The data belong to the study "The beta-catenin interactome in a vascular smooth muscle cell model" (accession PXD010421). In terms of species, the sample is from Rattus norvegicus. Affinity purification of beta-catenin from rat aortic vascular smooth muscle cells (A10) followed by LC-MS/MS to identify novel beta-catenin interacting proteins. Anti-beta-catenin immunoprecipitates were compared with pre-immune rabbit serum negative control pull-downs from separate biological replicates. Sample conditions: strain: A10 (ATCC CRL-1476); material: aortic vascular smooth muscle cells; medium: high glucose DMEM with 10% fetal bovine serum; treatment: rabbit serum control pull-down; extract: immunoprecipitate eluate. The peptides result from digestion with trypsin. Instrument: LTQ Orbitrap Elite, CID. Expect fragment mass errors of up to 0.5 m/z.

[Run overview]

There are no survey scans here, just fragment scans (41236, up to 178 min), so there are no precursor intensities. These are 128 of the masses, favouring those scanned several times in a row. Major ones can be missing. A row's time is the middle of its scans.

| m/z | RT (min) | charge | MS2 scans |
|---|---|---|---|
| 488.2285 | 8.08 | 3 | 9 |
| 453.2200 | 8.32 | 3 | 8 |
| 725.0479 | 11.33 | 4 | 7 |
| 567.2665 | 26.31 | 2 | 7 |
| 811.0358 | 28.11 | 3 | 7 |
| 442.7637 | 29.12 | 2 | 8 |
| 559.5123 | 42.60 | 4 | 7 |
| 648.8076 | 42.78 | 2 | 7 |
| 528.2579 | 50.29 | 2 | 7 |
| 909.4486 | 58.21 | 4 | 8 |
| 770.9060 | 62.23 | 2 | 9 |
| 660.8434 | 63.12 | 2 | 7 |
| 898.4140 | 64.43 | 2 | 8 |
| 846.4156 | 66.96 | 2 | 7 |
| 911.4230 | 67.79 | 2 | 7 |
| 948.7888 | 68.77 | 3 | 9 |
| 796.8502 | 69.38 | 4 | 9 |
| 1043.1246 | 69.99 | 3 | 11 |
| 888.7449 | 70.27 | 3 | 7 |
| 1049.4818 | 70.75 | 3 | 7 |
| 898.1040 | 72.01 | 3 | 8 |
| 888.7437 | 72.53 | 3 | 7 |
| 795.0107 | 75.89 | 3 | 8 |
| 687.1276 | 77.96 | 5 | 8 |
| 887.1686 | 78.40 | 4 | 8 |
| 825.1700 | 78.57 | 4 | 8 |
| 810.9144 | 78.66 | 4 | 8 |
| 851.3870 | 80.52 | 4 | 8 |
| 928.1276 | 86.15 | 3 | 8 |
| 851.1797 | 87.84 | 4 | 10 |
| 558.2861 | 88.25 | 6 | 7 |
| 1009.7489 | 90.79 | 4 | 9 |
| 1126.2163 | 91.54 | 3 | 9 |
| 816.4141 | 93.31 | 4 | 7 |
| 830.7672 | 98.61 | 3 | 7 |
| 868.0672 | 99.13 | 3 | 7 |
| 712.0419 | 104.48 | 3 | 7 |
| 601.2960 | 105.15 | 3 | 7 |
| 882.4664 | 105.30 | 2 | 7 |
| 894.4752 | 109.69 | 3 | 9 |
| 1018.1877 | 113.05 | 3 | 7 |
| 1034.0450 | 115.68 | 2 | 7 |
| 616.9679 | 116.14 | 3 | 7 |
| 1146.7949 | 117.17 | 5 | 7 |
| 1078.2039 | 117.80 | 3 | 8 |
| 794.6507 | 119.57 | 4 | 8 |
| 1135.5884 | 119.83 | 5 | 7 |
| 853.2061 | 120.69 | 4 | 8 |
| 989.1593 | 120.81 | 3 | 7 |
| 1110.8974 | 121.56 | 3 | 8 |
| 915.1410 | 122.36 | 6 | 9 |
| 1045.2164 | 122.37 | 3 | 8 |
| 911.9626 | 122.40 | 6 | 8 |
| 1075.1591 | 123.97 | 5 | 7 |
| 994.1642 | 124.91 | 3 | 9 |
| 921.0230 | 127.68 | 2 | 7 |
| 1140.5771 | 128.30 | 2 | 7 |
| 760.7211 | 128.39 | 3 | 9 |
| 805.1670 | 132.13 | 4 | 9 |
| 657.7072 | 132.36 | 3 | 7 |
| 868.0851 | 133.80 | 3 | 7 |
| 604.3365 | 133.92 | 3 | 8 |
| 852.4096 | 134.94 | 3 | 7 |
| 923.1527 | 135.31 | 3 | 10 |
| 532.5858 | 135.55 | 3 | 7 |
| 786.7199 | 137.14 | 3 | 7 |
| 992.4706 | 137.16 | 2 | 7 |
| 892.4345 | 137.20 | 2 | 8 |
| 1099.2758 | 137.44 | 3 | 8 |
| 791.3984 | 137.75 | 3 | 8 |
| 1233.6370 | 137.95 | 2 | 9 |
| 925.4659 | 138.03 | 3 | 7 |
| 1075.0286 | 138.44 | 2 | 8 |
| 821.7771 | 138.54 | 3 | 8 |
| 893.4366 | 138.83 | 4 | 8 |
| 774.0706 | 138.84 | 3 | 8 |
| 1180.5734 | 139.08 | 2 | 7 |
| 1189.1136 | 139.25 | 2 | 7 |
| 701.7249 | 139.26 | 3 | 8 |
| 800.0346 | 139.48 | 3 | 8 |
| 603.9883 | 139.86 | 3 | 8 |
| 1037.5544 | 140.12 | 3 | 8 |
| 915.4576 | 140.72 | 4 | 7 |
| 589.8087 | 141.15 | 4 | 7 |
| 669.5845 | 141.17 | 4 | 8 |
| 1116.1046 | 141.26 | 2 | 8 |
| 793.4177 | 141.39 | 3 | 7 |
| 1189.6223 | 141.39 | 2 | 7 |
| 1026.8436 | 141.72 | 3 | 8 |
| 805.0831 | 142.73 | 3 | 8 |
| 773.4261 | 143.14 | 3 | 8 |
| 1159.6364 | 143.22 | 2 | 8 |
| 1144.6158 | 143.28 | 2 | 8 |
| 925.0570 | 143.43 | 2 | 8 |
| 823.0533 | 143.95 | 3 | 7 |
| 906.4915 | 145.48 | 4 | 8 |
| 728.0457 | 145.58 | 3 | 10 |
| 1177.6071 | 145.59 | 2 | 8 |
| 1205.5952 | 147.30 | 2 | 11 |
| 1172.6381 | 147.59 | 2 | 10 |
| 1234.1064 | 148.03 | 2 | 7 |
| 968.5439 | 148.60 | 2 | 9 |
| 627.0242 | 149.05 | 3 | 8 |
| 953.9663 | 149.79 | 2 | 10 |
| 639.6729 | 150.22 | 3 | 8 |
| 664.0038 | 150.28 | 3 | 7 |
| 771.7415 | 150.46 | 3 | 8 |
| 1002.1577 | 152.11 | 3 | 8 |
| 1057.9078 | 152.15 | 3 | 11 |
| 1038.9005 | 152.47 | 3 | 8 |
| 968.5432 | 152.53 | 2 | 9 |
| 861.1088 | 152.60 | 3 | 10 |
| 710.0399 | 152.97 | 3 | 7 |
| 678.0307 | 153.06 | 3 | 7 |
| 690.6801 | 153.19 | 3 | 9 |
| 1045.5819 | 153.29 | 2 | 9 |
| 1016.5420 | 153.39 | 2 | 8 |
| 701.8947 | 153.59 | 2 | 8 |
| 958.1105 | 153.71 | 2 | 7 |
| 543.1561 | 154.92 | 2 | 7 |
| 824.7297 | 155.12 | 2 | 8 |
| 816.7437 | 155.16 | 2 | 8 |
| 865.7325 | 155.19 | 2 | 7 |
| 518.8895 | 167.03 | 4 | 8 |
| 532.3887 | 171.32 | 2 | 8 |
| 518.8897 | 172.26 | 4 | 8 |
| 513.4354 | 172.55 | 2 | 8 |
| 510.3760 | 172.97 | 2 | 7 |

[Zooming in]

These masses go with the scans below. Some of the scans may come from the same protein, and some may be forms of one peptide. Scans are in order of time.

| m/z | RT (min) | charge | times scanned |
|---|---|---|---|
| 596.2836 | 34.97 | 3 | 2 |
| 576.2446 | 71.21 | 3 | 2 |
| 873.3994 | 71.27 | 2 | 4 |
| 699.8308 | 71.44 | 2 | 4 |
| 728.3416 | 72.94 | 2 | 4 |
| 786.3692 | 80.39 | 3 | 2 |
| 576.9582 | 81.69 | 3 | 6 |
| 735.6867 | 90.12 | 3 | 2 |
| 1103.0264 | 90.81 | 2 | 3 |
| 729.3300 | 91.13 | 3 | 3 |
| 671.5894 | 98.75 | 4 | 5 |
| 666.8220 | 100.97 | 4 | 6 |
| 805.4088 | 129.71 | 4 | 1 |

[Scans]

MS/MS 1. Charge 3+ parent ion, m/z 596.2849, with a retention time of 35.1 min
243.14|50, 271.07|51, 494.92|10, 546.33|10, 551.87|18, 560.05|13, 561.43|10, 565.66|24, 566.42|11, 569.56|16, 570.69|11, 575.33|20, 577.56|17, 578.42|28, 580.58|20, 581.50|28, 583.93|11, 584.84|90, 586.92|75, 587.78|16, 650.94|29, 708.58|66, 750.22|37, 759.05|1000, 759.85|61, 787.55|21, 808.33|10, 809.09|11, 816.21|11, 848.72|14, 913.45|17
Peptide matches:
1. [Carbamidomethyl]-NVTDVVNTC[Carbamidomethyl]HDAGISK (35%)
From: RNA-splicing ligase RtcB homolog (Rtcb, Q6AYT3), if the peptide is right
Marked peaks: [(243.14, "a2"), (271.07, "b2"), (650.94, "y12^2"), (708.58, "y13^2"), (759.05, "y14^2")]

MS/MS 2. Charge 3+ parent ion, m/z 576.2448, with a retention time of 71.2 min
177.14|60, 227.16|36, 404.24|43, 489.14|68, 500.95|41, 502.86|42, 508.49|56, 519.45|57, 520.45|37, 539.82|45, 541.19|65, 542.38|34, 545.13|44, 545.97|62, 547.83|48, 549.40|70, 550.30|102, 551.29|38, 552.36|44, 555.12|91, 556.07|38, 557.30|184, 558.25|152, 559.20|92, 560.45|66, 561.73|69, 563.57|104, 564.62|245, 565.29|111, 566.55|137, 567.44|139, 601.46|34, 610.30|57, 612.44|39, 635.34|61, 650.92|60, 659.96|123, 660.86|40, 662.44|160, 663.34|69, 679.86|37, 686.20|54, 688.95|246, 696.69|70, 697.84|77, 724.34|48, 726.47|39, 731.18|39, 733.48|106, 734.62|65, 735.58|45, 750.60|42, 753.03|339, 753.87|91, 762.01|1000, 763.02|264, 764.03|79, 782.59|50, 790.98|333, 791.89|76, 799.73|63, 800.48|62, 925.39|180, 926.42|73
Peptide matches:
1. GFGFVYFQSHDAADK + a calcium ion in place of two protons (+37.947 Da) (site open) (90%)
From: Heterogeneous nuclear ribonucleoprotein A0 (Hnrnpa0, A0ABK0LU98)
Marked peaks: [(177.14, "a2"), (404.24, "y4"), (557.30, "y5"), (610.30, "y10^2"), (659.96, "y11^2"), (662.44, "b11^2"), (688.95, "b12-H2O^2"), (697.84, "b12^2"), (733.48, "y12^2 or b13^2"), (753.03, "y13-H2O^2"), (762.01, "y13^2"), (790.98, "b14^2")]

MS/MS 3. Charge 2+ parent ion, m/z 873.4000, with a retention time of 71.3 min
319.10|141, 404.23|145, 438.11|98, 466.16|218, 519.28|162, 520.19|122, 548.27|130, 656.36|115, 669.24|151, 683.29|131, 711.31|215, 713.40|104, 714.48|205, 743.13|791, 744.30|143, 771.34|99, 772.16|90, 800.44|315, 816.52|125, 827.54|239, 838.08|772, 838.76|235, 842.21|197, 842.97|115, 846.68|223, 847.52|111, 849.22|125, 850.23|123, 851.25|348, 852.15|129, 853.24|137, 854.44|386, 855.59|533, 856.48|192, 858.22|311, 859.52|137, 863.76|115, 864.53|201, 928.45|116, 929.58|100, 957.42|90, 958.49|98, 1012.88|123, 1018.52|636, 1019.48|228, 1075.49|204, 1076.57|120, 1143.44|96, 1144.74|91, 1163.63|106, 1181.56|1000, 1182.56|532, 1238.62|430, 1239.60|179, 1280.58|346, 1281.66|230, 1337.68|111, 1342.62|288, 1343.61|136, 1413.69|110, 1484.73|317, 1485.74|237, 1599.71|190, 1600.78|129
Peptide matches:
1. [Carbamidomethyl]-GFGFVYFQSHDAADK (45%)
From: Heterogeneous nuclear ribonucleoprotein A0 (Hnrnpa0, A0ABK0LU98), if the peptide is right
Marked peaks: [(319.10, "b3"), (404.23, "y4"), (466.16, "b4"), (519.28, "y5"), (656.36, "y6"), (714.48, "y12^2"), (743.13, "y13^2 or b13^2"), (800.44, "b14^2"), (816.52, "y14^2"), (854.44, "y8-NH3"), (864.53, "prec-H2O^2"), (1018.52, "y9"), (1019.48, "y9 isotope"), (1181.56, "y10"), (1182.56, "y10 isotope"), (1280.58, "y11"), (1281.66, "y11 isotope"), (1342.62, "b11"), (1343.61, "b11 isotope"), (1413.69, "b12"), (1484.73, "y13"), (1485.74, "y13 isotope"), (1599.71, "b14"), (1600.78, "b14 isotope")]

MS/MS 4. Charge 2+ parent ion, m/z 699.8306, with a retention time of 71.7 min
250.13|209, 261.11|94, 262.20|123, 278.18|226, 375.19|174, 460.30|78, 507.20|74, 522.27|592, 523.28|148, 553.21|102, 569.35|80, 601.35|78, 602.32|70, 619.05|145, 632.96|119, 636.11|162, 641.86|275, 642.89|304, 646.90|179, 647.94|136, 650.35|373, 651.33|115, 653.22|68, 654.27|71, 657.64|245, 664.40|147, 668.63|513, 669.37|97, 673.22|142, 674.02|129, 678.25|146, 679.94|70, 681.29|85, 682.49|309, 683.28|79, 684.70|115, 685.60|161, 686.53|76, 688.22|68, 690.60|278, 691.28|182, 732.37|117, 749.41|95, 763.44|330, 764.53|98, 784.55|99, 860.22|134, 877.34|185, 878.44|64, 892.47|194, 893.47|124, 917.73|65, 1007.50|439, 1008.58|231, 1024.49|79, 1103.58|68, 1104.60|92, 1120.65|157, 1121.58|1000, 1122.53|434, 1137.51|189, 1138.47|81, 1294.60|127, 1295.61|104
Peptide matches:
1. NYNDELQFLDK (99%)
From: RNA-splicing ligase RtcB homolog (Rtcb, Q6AYT3)
Marked peaks: [(250.13, "a2"), (261.11, "b2-NH3"), (262.20, "y2"), (278.18, "b2"), (375.19, "y3"), (507.20, "b4"), (522.27, "y4"), (523.28, "y4 isotope"), (636.11, "b5"), (642.89, "y10^2"), (650.35, "y5"), (651.33, "y5 isotope"), (732.37, "b6-NH3"), (749.41, "b6"), (763.44, "y6"), (764.53, "y6 isotope"), (877.34, "b7"), (878.44, "b7 isotope"), (892.47, "y7"), (893.47, "y7 isotope"), (1007.50, "y8"), (1008.58, "y8 isotope"), (1024.49, "b8"), (1103.58, "y9-H2O"), (1121.58, "y9"), (1122.53, "y9 isotope"), (1137.51, "b9"), (1138.47, "b9 isotope")]

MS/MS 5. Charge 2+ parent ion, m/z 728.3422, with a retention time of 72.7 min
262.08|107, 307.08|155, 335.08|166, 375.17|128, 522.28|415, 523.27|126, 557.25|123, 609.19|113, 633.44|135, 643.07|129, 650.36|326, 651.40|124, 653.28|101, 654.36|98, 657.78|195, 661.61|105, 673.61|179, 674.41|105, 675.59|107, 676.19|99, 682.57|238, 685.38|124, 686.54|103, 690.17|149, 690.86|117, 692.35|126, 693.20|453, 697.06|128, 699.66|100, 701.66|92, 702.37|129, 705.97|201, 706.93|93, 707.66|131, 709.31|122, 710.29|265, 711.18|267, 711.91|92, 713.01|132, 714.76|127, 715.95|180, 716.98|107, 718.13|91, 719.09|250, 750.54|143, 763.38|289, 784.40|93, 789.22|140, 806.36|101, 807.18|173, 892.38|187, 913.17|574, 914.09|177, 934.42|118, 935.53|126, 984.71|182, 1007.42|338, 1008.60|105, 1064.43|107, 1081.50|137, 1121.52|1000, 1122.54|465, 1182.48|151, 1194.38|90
Against scan 4, this peptide measures about 57.02 Da heavier. Recurring here: scan 4's y2, y3, y4, y5, y6, y7, y8 and y9. Shifted by that mass: scan 4's b2 to 335.08, b5 to 693.20, b6 to 806.36, b7 to 934.42, b8 to 1081.50.
Peptide matches:
1. [Carbamidomethyl]-NYNDELQFLDK (85%)
From: RNA-splicing ligase RtcB homolog (Rtcb, Q6AYT3)
Marked peaks: [(262.08, "y2"), (307.08, "a2"), (335.08, "b2"), (375.17, "y3"), (522.28, "y4"), (523.27, "y4 isotope"), (650.36, "y5"), (651.40, "y5 isotope"), (676.19, "b5-NH3"), (693.20, "b5"), (763.38, "y6"), (789.22, "b6-NH3"), (806.36, "b6"), (892.38, "y7"), (934.42, "b7"), (1007.42, "y8"), (1008.60, "y8 isotope"), (1064.43, "b8-NH3"), (1081.50, "b8"), (1121.52, "y9"), (1122.54, "y9 isotope")]

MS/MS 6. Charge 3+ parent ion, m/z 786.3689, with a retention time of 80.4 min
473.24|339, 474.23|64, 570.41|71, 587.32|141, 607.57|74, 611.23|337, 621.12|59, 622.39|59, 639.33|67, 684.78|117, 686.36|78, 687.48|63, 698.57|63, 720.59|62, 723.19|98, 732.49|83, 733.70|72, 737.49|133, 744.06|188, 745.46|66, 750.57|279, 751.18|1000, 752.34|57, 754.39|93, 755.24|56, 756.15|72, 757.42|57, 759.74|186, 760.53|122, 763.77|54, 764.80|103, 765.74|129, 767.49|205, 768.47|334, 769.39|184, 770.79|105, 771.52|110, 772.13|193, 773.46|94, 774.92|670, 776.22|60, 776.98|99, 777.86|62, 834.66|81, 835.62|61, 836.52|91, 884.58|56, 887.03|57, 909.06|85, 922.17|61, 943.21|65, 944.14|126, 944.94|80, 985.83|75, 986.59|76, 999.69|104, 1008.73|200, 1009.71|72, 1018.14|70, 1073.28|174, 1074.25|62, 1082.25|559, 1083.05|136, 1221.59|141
Peptide matches:
1. GHFEAFGTLTDC[Carbamidomethyl]VVVVNPQTK with a calcium ion in place of two protons (+37.947 Da); the site is not settled (90%)
From: Heterogeneous nuclear ribonucleoprotein A0 (Hnrnpa0, A0ABK0LU98)
Marked peaks: [(473.24, "y4"), (474.23, "y4 isotope"), (587.32, "y5"), (686.36, "y6"), (737.49, "b13^2"), (756.15, "y13^2"), (767.49, "y7-H2O or y20^3"), (768.47, "y7-NH3"), (769.39, "y7-NH3 isotope"), (836.52, "b15^2"), (884.58, "y8"), (943.21, "b17^2"), (944.14, "y17^2"), (999.69, "y18-H2O^2"), (1008.73, "y18^2"), (1082.25, "y19^2")]

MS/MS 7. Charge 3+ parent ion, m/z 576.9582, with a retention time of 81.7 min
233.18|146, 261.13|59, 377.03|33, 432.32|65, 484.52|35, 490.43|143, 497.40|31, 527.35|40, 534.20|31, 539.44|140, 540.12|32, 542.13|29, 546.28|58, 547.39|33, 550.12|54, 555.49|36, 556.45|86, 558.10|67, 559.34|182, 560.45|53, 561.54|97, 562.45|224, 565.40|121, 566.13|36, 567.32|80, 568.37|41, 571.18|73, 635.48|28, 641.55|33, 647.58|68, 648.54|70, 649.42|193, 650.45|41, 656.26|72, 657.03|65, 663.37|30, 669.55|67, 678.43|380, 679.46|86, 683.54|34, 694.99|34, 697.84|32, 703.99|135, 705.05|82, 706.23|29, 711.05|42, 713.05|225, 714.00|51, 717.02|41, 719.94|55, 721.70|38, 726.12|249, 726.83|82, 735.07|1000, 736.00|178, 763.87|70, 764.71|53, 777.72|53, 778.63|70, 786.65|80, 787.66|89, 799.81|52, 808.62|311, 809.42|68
Peptide matches: unknown

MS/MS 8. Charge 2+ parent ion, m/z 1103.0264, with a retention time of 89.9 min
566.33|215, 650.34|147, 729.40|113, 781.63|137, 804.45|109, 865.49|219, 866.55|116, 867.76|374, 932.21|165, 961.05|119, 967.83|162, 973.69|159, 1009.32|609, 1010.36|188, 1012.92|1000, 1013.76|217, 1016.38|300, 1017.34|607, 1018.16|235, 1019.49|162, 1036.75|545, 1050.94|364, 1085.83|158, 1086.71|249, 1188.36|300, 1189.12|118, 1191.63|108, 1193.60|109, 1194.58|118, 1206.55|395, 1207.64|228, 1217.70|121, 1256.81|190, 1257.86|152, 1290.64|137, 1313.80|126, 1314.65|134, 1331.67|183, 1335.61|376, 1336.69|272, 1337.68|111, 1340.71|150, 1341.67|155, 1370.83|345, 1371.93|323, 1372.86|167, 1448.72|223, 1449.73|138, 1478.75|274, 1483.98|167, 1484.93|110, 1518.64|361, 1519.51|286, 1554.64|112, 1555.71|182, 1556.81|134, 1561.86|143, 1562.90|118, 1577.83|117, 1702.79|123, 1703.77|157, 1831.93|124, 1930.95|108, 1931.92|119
Peptide matches:
1. GDVAEGDLIEH[Carbamidomethyl]FSQFGAVEK (90%)
From: Heterogeneous nuclear ribonucleoprotein A0 (Hnrnpa0, A0ABK0LU98)
Marked peaks: [(650.34, "y6"), (729.40, "a8"), (781.63, "y13^2"), (865.49, "y8"), (866.55, "y8 isotope"), (867.76, "y15^2"), (932.21, "y16^2"), (1017.34, "y18^2"), (1193.60, "b11"), (1206.55, "y10"), (1207.64, "y10 isotope"), (1335.61, "y11"), (1336.69, "y11 isotope"), (1340.71, "b12"), (1341.67, "b12 isotope"), (1448.72, "y12"), (1449.73, "y12 isotope"), (1555.71, "b14"), (1556.81, "b14 isotope"), (1561.86, "y13"), (1562.90, "y13 isotope"), (1702.79, "b15"), (1703.77, "b15 isotope")]

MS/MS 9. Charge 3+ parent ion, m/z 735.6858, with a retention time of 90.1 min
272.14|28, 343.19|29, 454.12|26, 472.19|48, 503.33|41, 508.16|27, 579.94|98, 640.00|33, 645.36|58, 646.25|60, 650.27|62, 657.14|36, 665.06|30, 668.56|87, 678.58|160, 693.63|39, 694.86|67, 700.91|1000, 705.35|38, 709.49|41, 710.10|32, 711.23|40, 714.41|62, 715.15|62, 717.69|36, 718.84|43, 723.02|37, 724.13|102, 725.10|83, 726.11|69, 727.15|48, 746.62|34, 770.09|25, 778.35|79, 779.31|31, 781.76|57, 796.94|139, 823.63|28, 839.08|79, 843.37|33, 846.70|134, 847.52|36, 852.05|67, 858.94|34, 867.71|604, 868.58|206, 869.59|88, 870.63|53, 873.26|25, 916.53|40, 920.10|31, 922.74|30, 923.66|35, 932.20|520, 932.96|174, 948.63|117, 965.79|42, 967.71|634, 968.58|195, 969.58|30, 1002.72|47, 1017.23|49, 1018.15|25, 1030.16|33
Same neutral mass as scan 8, in a different charge state and at about the same time. Recurring here: scan 8's y6, y15^2, y16^2 and y18^2.
Peptide matches:
1. GDVAEGDLIEH[Carbamidomethyl]FSQFGAVEK (55%)
2. GDVAEGDLIE[Carbamidomethyl]HFSQFGAVEK (20%)
From: Heterogeneous nuclear ribonucleoprotein A0 (Hnrnpa0, A0ABK0LU98), if the peptide is right
Marked peaks for the first candidate: [(272.14, "b3"), (343.19, "b4"), (472.19, "b5"), (503.33, "y5"), (650.27, "y6"), (668.56, "y11^2"), (678.58, "y18^3"), (714.41, "b13^2"), (839.08, "y14^2"), (852.05, "b15^2"), (867.71, "y15^2"), (932.20, "y16^2"), (967.71, "y17^2"), (1017.23, "y18^2"), (1030.16, "b19^2")]

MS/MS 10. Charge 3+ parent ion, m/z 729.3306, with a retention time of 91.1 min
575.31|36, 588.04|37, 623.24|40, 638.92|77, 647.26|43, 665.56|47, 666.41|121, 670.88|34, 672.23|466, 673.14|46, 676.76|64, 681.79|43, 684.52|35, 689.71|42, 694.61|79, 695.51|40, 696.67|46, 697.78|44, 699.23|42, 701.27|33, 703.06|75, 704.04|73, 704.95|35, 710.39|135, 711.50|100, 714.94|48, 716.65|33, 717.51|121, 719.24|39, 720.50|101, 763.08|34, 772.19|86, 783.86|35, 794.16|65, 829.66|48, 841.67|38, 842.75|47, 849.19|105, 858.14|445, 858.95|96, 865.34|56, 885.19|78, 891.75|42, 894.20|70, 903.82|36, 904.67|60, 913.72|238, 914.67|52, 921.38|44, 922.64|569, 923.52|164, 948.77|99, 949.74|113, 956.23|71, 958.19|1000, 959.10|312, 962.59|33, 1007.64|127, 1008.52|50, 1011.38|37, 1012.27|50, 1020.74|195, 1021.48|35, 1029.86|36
Relative to scan 8, the neutral mass is about 19.07 Da lighter. Recurring here: scan 8's y8. Shifted by that mass, divided by the ion's charge: that scan's y13^2 to 772.19, y15^2 to 858.14, y16^2 to 922.64, y18^2 to 1007.64.
Peptide matches:
1. GDVAEGDLIEHFSQFGAVEK with a potassium ion in place of a proton (+37.956 Da); the site is not settled (90%)
From: Heterogeneous nuclear ribonucleoprotein A0 (Hnrnpa0, A0ABK0LU98)
Marked peaks: [(672.23, "y18^3"), (710.39, "y19^3"), (772.19, "y13^2"), (858.14, "y15^2"), (865.34, "y8"), (922.64, "y16^2"), (958.19, "y17^2"), (1007.64, "y18^2"), (1020.74, "b19^2")]

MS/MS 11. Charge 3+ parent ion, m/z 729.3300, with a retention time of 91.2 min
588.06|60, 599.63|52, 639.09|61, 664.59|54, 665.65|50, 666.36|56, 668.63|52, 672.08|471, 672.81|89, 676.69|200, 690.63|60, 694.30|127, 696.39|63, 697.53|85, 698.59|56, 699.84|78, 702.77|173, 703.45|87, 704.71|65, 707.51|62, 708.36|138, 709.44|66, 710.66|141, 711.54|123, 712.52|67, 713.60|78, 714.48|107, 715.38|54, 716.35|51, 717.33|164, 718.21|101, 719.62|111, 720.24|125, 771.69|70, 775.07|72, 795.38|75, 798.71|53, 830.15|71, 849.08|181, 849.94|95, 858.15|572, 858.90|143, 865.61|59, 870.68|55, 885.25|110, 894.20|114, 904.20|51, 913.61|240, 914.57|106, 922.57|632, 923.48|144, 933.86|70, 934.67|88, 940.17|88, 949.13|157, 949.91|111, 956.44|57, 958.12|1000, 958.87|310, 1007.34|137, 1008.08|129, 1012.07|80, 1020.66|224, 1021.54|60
Same precursor as scan 10 and at about the same time. A modification may sit on another residue here, which would move the fragments between the two sites. The peaks in common include scan 10's b19^2, y15^2, y16^2, y17^2 and y18^3.
Peptide matches:
1. GDVAEGDLIEHFSQFGAVEK plus a calcium ion in place of two protons (+37.947 Da), site not determined (90%)
From: Heterogeneous nuclear ribonucleoprotein A0 (Hnrnpa0, A0ABK0LU98)
Marked peaks: [(672.08, "y18^3"), (795.38, "b8"), (858.15, "y15^2"), (922.57, "y16^2"), (958.12, "y17^2"), (1020.66, "b19^2")]

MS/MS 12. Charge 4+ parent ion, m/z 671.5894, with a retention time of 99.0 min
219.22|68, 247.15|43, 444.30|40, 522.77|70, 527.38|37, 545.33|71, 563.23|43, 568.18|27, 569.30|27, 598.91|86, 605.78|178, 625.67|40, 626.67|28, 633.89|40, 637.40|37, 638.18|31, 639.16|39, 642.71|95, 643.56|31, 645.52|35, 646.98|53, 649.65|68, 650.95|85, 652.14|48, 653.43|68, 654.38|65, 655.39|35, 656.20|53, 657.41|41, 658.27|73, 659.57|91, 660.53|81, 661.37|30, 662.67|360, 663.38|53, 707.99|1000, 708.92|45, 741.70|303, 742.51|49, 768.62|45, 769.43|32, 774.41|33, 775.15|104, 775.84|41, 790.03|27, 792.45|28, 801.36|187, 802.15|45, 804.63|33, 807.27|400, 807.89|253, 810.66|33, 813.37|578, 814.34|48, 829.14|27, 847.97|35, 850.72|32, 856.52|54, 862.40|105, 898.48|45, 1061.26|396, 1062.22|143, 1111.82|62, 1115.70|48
Peptide matches:
1. VFNTTPDDLDLHVIYDVSH[Carbamidomethyl]NIAK (15%)
2. VFNTTPDDLDLHVIYD[Carbamidomethyl]VSHNIAK (10%)
3. VFNTTPDDLDLH[Carbamidomethyl]VIYDVSHNIAK (10%)
From: RNA-splicing ligase RtcB homolog (Rtcb, Q6AYT3), if the peptide is right
Marked peaks for the first candidate: [(219.22, "a2"), (247.15, "b2"), (444.30, "b4-H2O"), (545.33, "b5-H2O"), (563.23, "b5"), (598.91, "y15^3"), (707.99, "y18^3"), (741.70, "y19^3"), (813.37, "y21^3"), (862.40, "y22^3 or a8"), (1061.26, "y18^2")]

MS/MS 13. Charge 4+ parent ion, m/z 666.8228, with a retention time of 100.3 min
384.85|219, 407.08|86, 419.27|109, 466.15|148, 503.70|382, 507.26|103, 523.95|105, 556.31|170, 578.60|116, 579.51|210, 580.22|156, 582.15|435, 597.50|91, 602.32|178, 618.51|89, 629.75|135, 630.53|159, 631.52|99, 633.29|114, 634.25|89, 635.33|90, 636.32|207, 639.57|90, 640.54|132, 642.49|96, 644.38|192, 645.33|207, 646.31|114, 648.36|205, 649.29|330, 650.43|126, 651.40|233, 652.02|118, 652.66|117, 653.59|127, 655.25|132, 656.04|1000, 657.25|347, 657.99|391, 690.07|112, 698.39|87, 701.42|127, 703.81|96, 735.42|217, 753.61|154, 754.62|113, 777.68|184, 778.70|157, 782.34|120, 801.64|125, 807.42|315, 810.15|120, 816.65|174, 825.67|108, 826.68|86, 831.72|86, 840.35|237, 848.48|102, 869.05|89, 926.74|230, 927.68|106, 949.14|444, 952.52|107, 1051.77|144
Peptide matches:
1. VFNTTPDDLDLHVIYDVSHNIAK, carrying a potassium ion in place of a proton (+37.956 Da) at an undetermined site (90%)
From: RNA-splicing ligase RtcB homolog (Rtcb, Q6AYT3)
Marked peaks: [(503.70, "y13^3"), (582.15, "y5"), (629.75, "y11^2"), (635.33, "b11^2"), (651.40, "y6-H2O"), (698.39, "y12^2"), (703.81, "b12^2"), (753.61, "b13^2"), (810.15, "b14^2"), (869.05, "y15^2"), (926.74, "y16^2"), (949.14, "b16^2"), (1051.77, "y18^2")]

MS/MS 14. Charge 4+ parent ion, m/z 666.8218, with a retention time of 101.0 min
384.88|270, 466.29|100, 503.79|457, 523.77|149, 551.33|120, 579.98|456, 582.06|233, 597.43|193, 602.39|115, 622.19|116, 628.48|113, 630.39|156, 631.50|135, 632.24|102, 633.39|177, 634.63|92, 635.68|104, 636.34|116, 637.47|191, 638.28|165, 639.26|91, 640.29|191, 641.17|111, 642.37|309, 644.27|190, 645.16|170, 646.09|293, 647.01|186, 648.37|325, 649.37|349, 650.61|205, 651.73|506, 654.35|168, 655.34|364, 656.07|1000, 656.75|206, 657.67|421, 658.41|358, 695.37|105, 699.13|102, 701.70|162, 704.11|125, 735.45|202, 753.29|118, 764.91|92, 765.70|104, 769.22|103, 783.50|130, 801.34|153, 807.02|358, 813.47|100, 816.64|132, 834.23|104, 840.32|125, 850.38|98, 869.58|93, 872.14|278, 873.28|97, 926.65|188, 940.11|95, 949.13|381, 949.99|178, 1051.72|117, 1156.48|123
Same precursor as scan 13. A modification may sit on another residue here, which would move the fragments between the two sites. Shared peaks include scan 13's b12^2, b13^2, b16^2, y13^3, y16^2 and y18^2.
Peptide matches:
1. VFNTTPDDLDLHVIYDVSHNIAK + a calcium ion in place of two protons (+37.947 Da) (site open) (90%)
From: RNA-splicing ligase RtcB homolog (Rtcb, Q6AYT3)
Marked peaks: [(384.88, "y7^2"), (503.79, "y13^3"), (579.98, "y15^3"), (642.37, "b6-H2O"), (704.11, "b12^2"), (753.29, "b13^2"), (807.02, "y21^3"), (813.47, "b7"), (926.65, "y16^2"), (949.13, "b16^2"), (1051.72, "y18^2"), (1156.48, "b10")]

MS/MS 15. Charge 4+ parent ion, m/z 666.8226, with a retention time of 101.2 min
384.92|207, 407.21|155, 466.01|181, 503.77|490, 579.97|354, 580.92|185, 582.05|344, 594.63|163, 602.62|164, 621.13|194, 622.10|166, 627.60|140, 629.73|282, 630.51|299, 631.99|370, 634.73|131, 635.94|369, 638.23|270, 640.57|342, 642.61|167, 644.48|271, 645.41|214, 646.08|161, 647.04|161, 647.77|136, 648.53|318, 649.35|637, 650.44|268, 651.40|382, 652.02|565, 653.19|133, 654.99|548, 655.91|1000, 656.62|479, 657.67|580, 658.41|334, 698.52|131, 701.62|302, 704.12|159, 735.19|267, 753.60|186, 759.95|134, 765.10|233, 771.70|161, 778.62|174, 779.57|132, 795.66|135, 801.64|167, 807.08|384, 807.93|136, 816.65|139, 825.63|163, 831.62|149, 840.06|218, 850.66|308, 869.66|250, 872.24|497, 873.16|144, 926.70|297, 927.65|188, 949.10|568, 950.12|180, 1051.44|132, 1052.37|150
The same precursor as scan 13. Recurring here: scan 13's b12^2, b13^2, b16^2, y12^2, y13^3, y16^2 and y18^2.
Peptide matches:
1. VFNTTPDDLDLHVIYDVSHNIAK plus a potassium ion in place of a proton (+37.956 Da), site not determined (90%)
From: RNA-splicing ligase RtcB homolog (Rtcb, Q6AYT3)
Marked peaks: [(384.92, "y7^2"), (503.77, "y13^3"), (579.97, "y15^3"), (698.52, "y12^2"), (701.62, "y18^3"), (704.12, "b12^2"), (753.60, "b13^2"), (807.08, "y21^3"), (926.70, "y16^2"), (949.10, "b16^2"), (1051.44, "y18^2")]

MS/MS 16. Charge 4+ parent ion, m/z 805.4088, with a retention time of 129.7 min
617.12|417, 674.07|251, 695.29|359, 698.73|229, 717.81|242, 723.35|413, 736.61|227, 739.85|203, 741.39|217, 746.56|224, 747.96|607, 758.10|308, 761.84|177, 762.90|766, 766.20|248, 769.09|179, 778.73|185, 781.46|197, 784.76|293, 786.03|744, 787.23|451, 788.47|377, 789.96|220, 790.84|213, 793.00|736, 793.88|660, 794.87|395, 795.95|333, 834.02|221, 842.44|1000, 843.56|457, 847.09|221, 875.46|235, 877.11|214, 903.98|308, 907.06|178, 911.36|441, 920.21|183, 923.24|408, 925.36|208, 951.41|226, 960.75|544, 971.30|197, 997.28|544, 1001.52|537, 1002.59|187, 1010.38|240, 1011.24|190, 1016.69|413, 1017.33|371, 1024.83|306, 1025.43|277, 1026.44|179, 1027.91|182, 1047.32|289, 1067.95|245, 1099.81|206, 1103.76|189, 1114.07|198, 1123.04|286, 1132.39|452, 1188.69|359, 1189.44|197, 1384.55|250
Peptide matches:
1. GLPQ[Deamidated]LGTLGAGNHYAEIQVVDEIFNEYAAK (35%)
2. GLPQLGTLGAGNHYAEIQVVDEIFNEYAAK at M+1 (30%)
3. GLPQLGTLGAGN[Deamidated]HYAEIQVVDEIFNEYAAK (20%)
From: RNA-splicing ligase RtcB homolog (Rtcb, Q6AYT3), if the peptide is right
Marked peaks for the first candidate: [(695.29, "y6"), (781.46, "b8"), (842.44, "y7"), (843.56, "y7 isotope"), (903.98, "y25^3"), (911.36, "b18^2"), (920.21, "y16^2"), (1001.52, "y17^2"), (1067.95, "b21^2"), (1132.39, "b22^2"), (1384.55, "b26^2")]

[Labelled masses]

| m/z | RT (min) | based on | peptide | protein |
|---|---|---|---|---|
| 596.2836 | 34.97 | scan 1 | [Carbamidomethyl]-NVTDVVNTC[Carbamidomethyl]HDAGISK (only a guess) | Rtcb, if the peptide is right |
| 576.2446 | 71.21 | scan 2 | GFGFVYFQSHDAADK and a calcium ion in place of two protons (+37.947 Da), position not fixed by the fragments | Hnrnpa0 |
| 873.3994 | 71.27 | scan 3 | [Carbamidomethyl]-GFGFVYFQSHDAADK (only a guess) | Hnrnpa0, if the peptide is right |
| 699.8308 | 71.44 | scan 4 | NYNDELQFLDK | Rtcb |
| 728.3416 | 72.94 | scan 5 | [Carbamidomethyl]-NYNDELQFLDK | Rtcb |
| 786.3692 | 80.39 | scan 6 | GHFEAFGTLTDC[Carbamidomethyl]VVVVNPQTK, carrying a calcium ion in place of two protons (+37.947 Da) at an undetermined site | Hnrnpa0 |
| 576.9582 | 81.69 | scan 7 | unlabelled | - |
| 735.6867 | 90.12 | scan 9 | GDVAEGDLIEH[Carbamidomethyl]FSQFGAVEK (uncertain) | Hnrnpa0, if the peptide is right |
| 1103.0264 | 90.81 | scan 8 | GDVAEGDLIEH[Carbamidomethyl]FSQFGAVEK | Hnrnpa0 |
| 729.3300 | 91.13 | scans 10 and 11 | GDVAEGDLIEHFSQFGAVEK, carrying a potassium ion in place of a proton (+37.956 Da) at an undetermined site | Hnrnpa0 |
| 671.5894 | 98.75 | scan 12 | VFNTTPDDLDLHVIYDVSH[Carbamidomethyl]NIAK (only a guess) | Rtcb, if the peptide is right |
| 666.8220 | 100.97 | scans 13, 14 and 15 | VFNTTPDDLDLHVIYDVSHNIAK and a potassium ion in place of a proton (+37.956 Da), position not fixed by the fragments | Rtcb |
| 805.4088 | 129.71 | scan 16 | GLPQ[Deamidated]LGTLGAGNHYAEIQVVDEIFNEYAAK (only a guess) | Rtcb, if the peptide is right |

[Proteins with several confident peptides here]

- Scans 2, 6, 8, 10 and 11: 3 peptides of Heterogeneous nuclear ribonucleoprotein A0 (Hnrnpa0, A0ABK0LU98). These scans cover residues 25-45, 107-126 and 140-154 of its 307 residues. Scans 3 and 9 may belong here too.
- Scans 4, 5, 13, 14 and 15: 2 peptides of RNA-splicing ligase RtcB homolog (Rtcb, Q6AYT3). These scans cover residues 4-14 and 335-357 of its 505 residues. Scans 1, 12 and 16 may belong here too.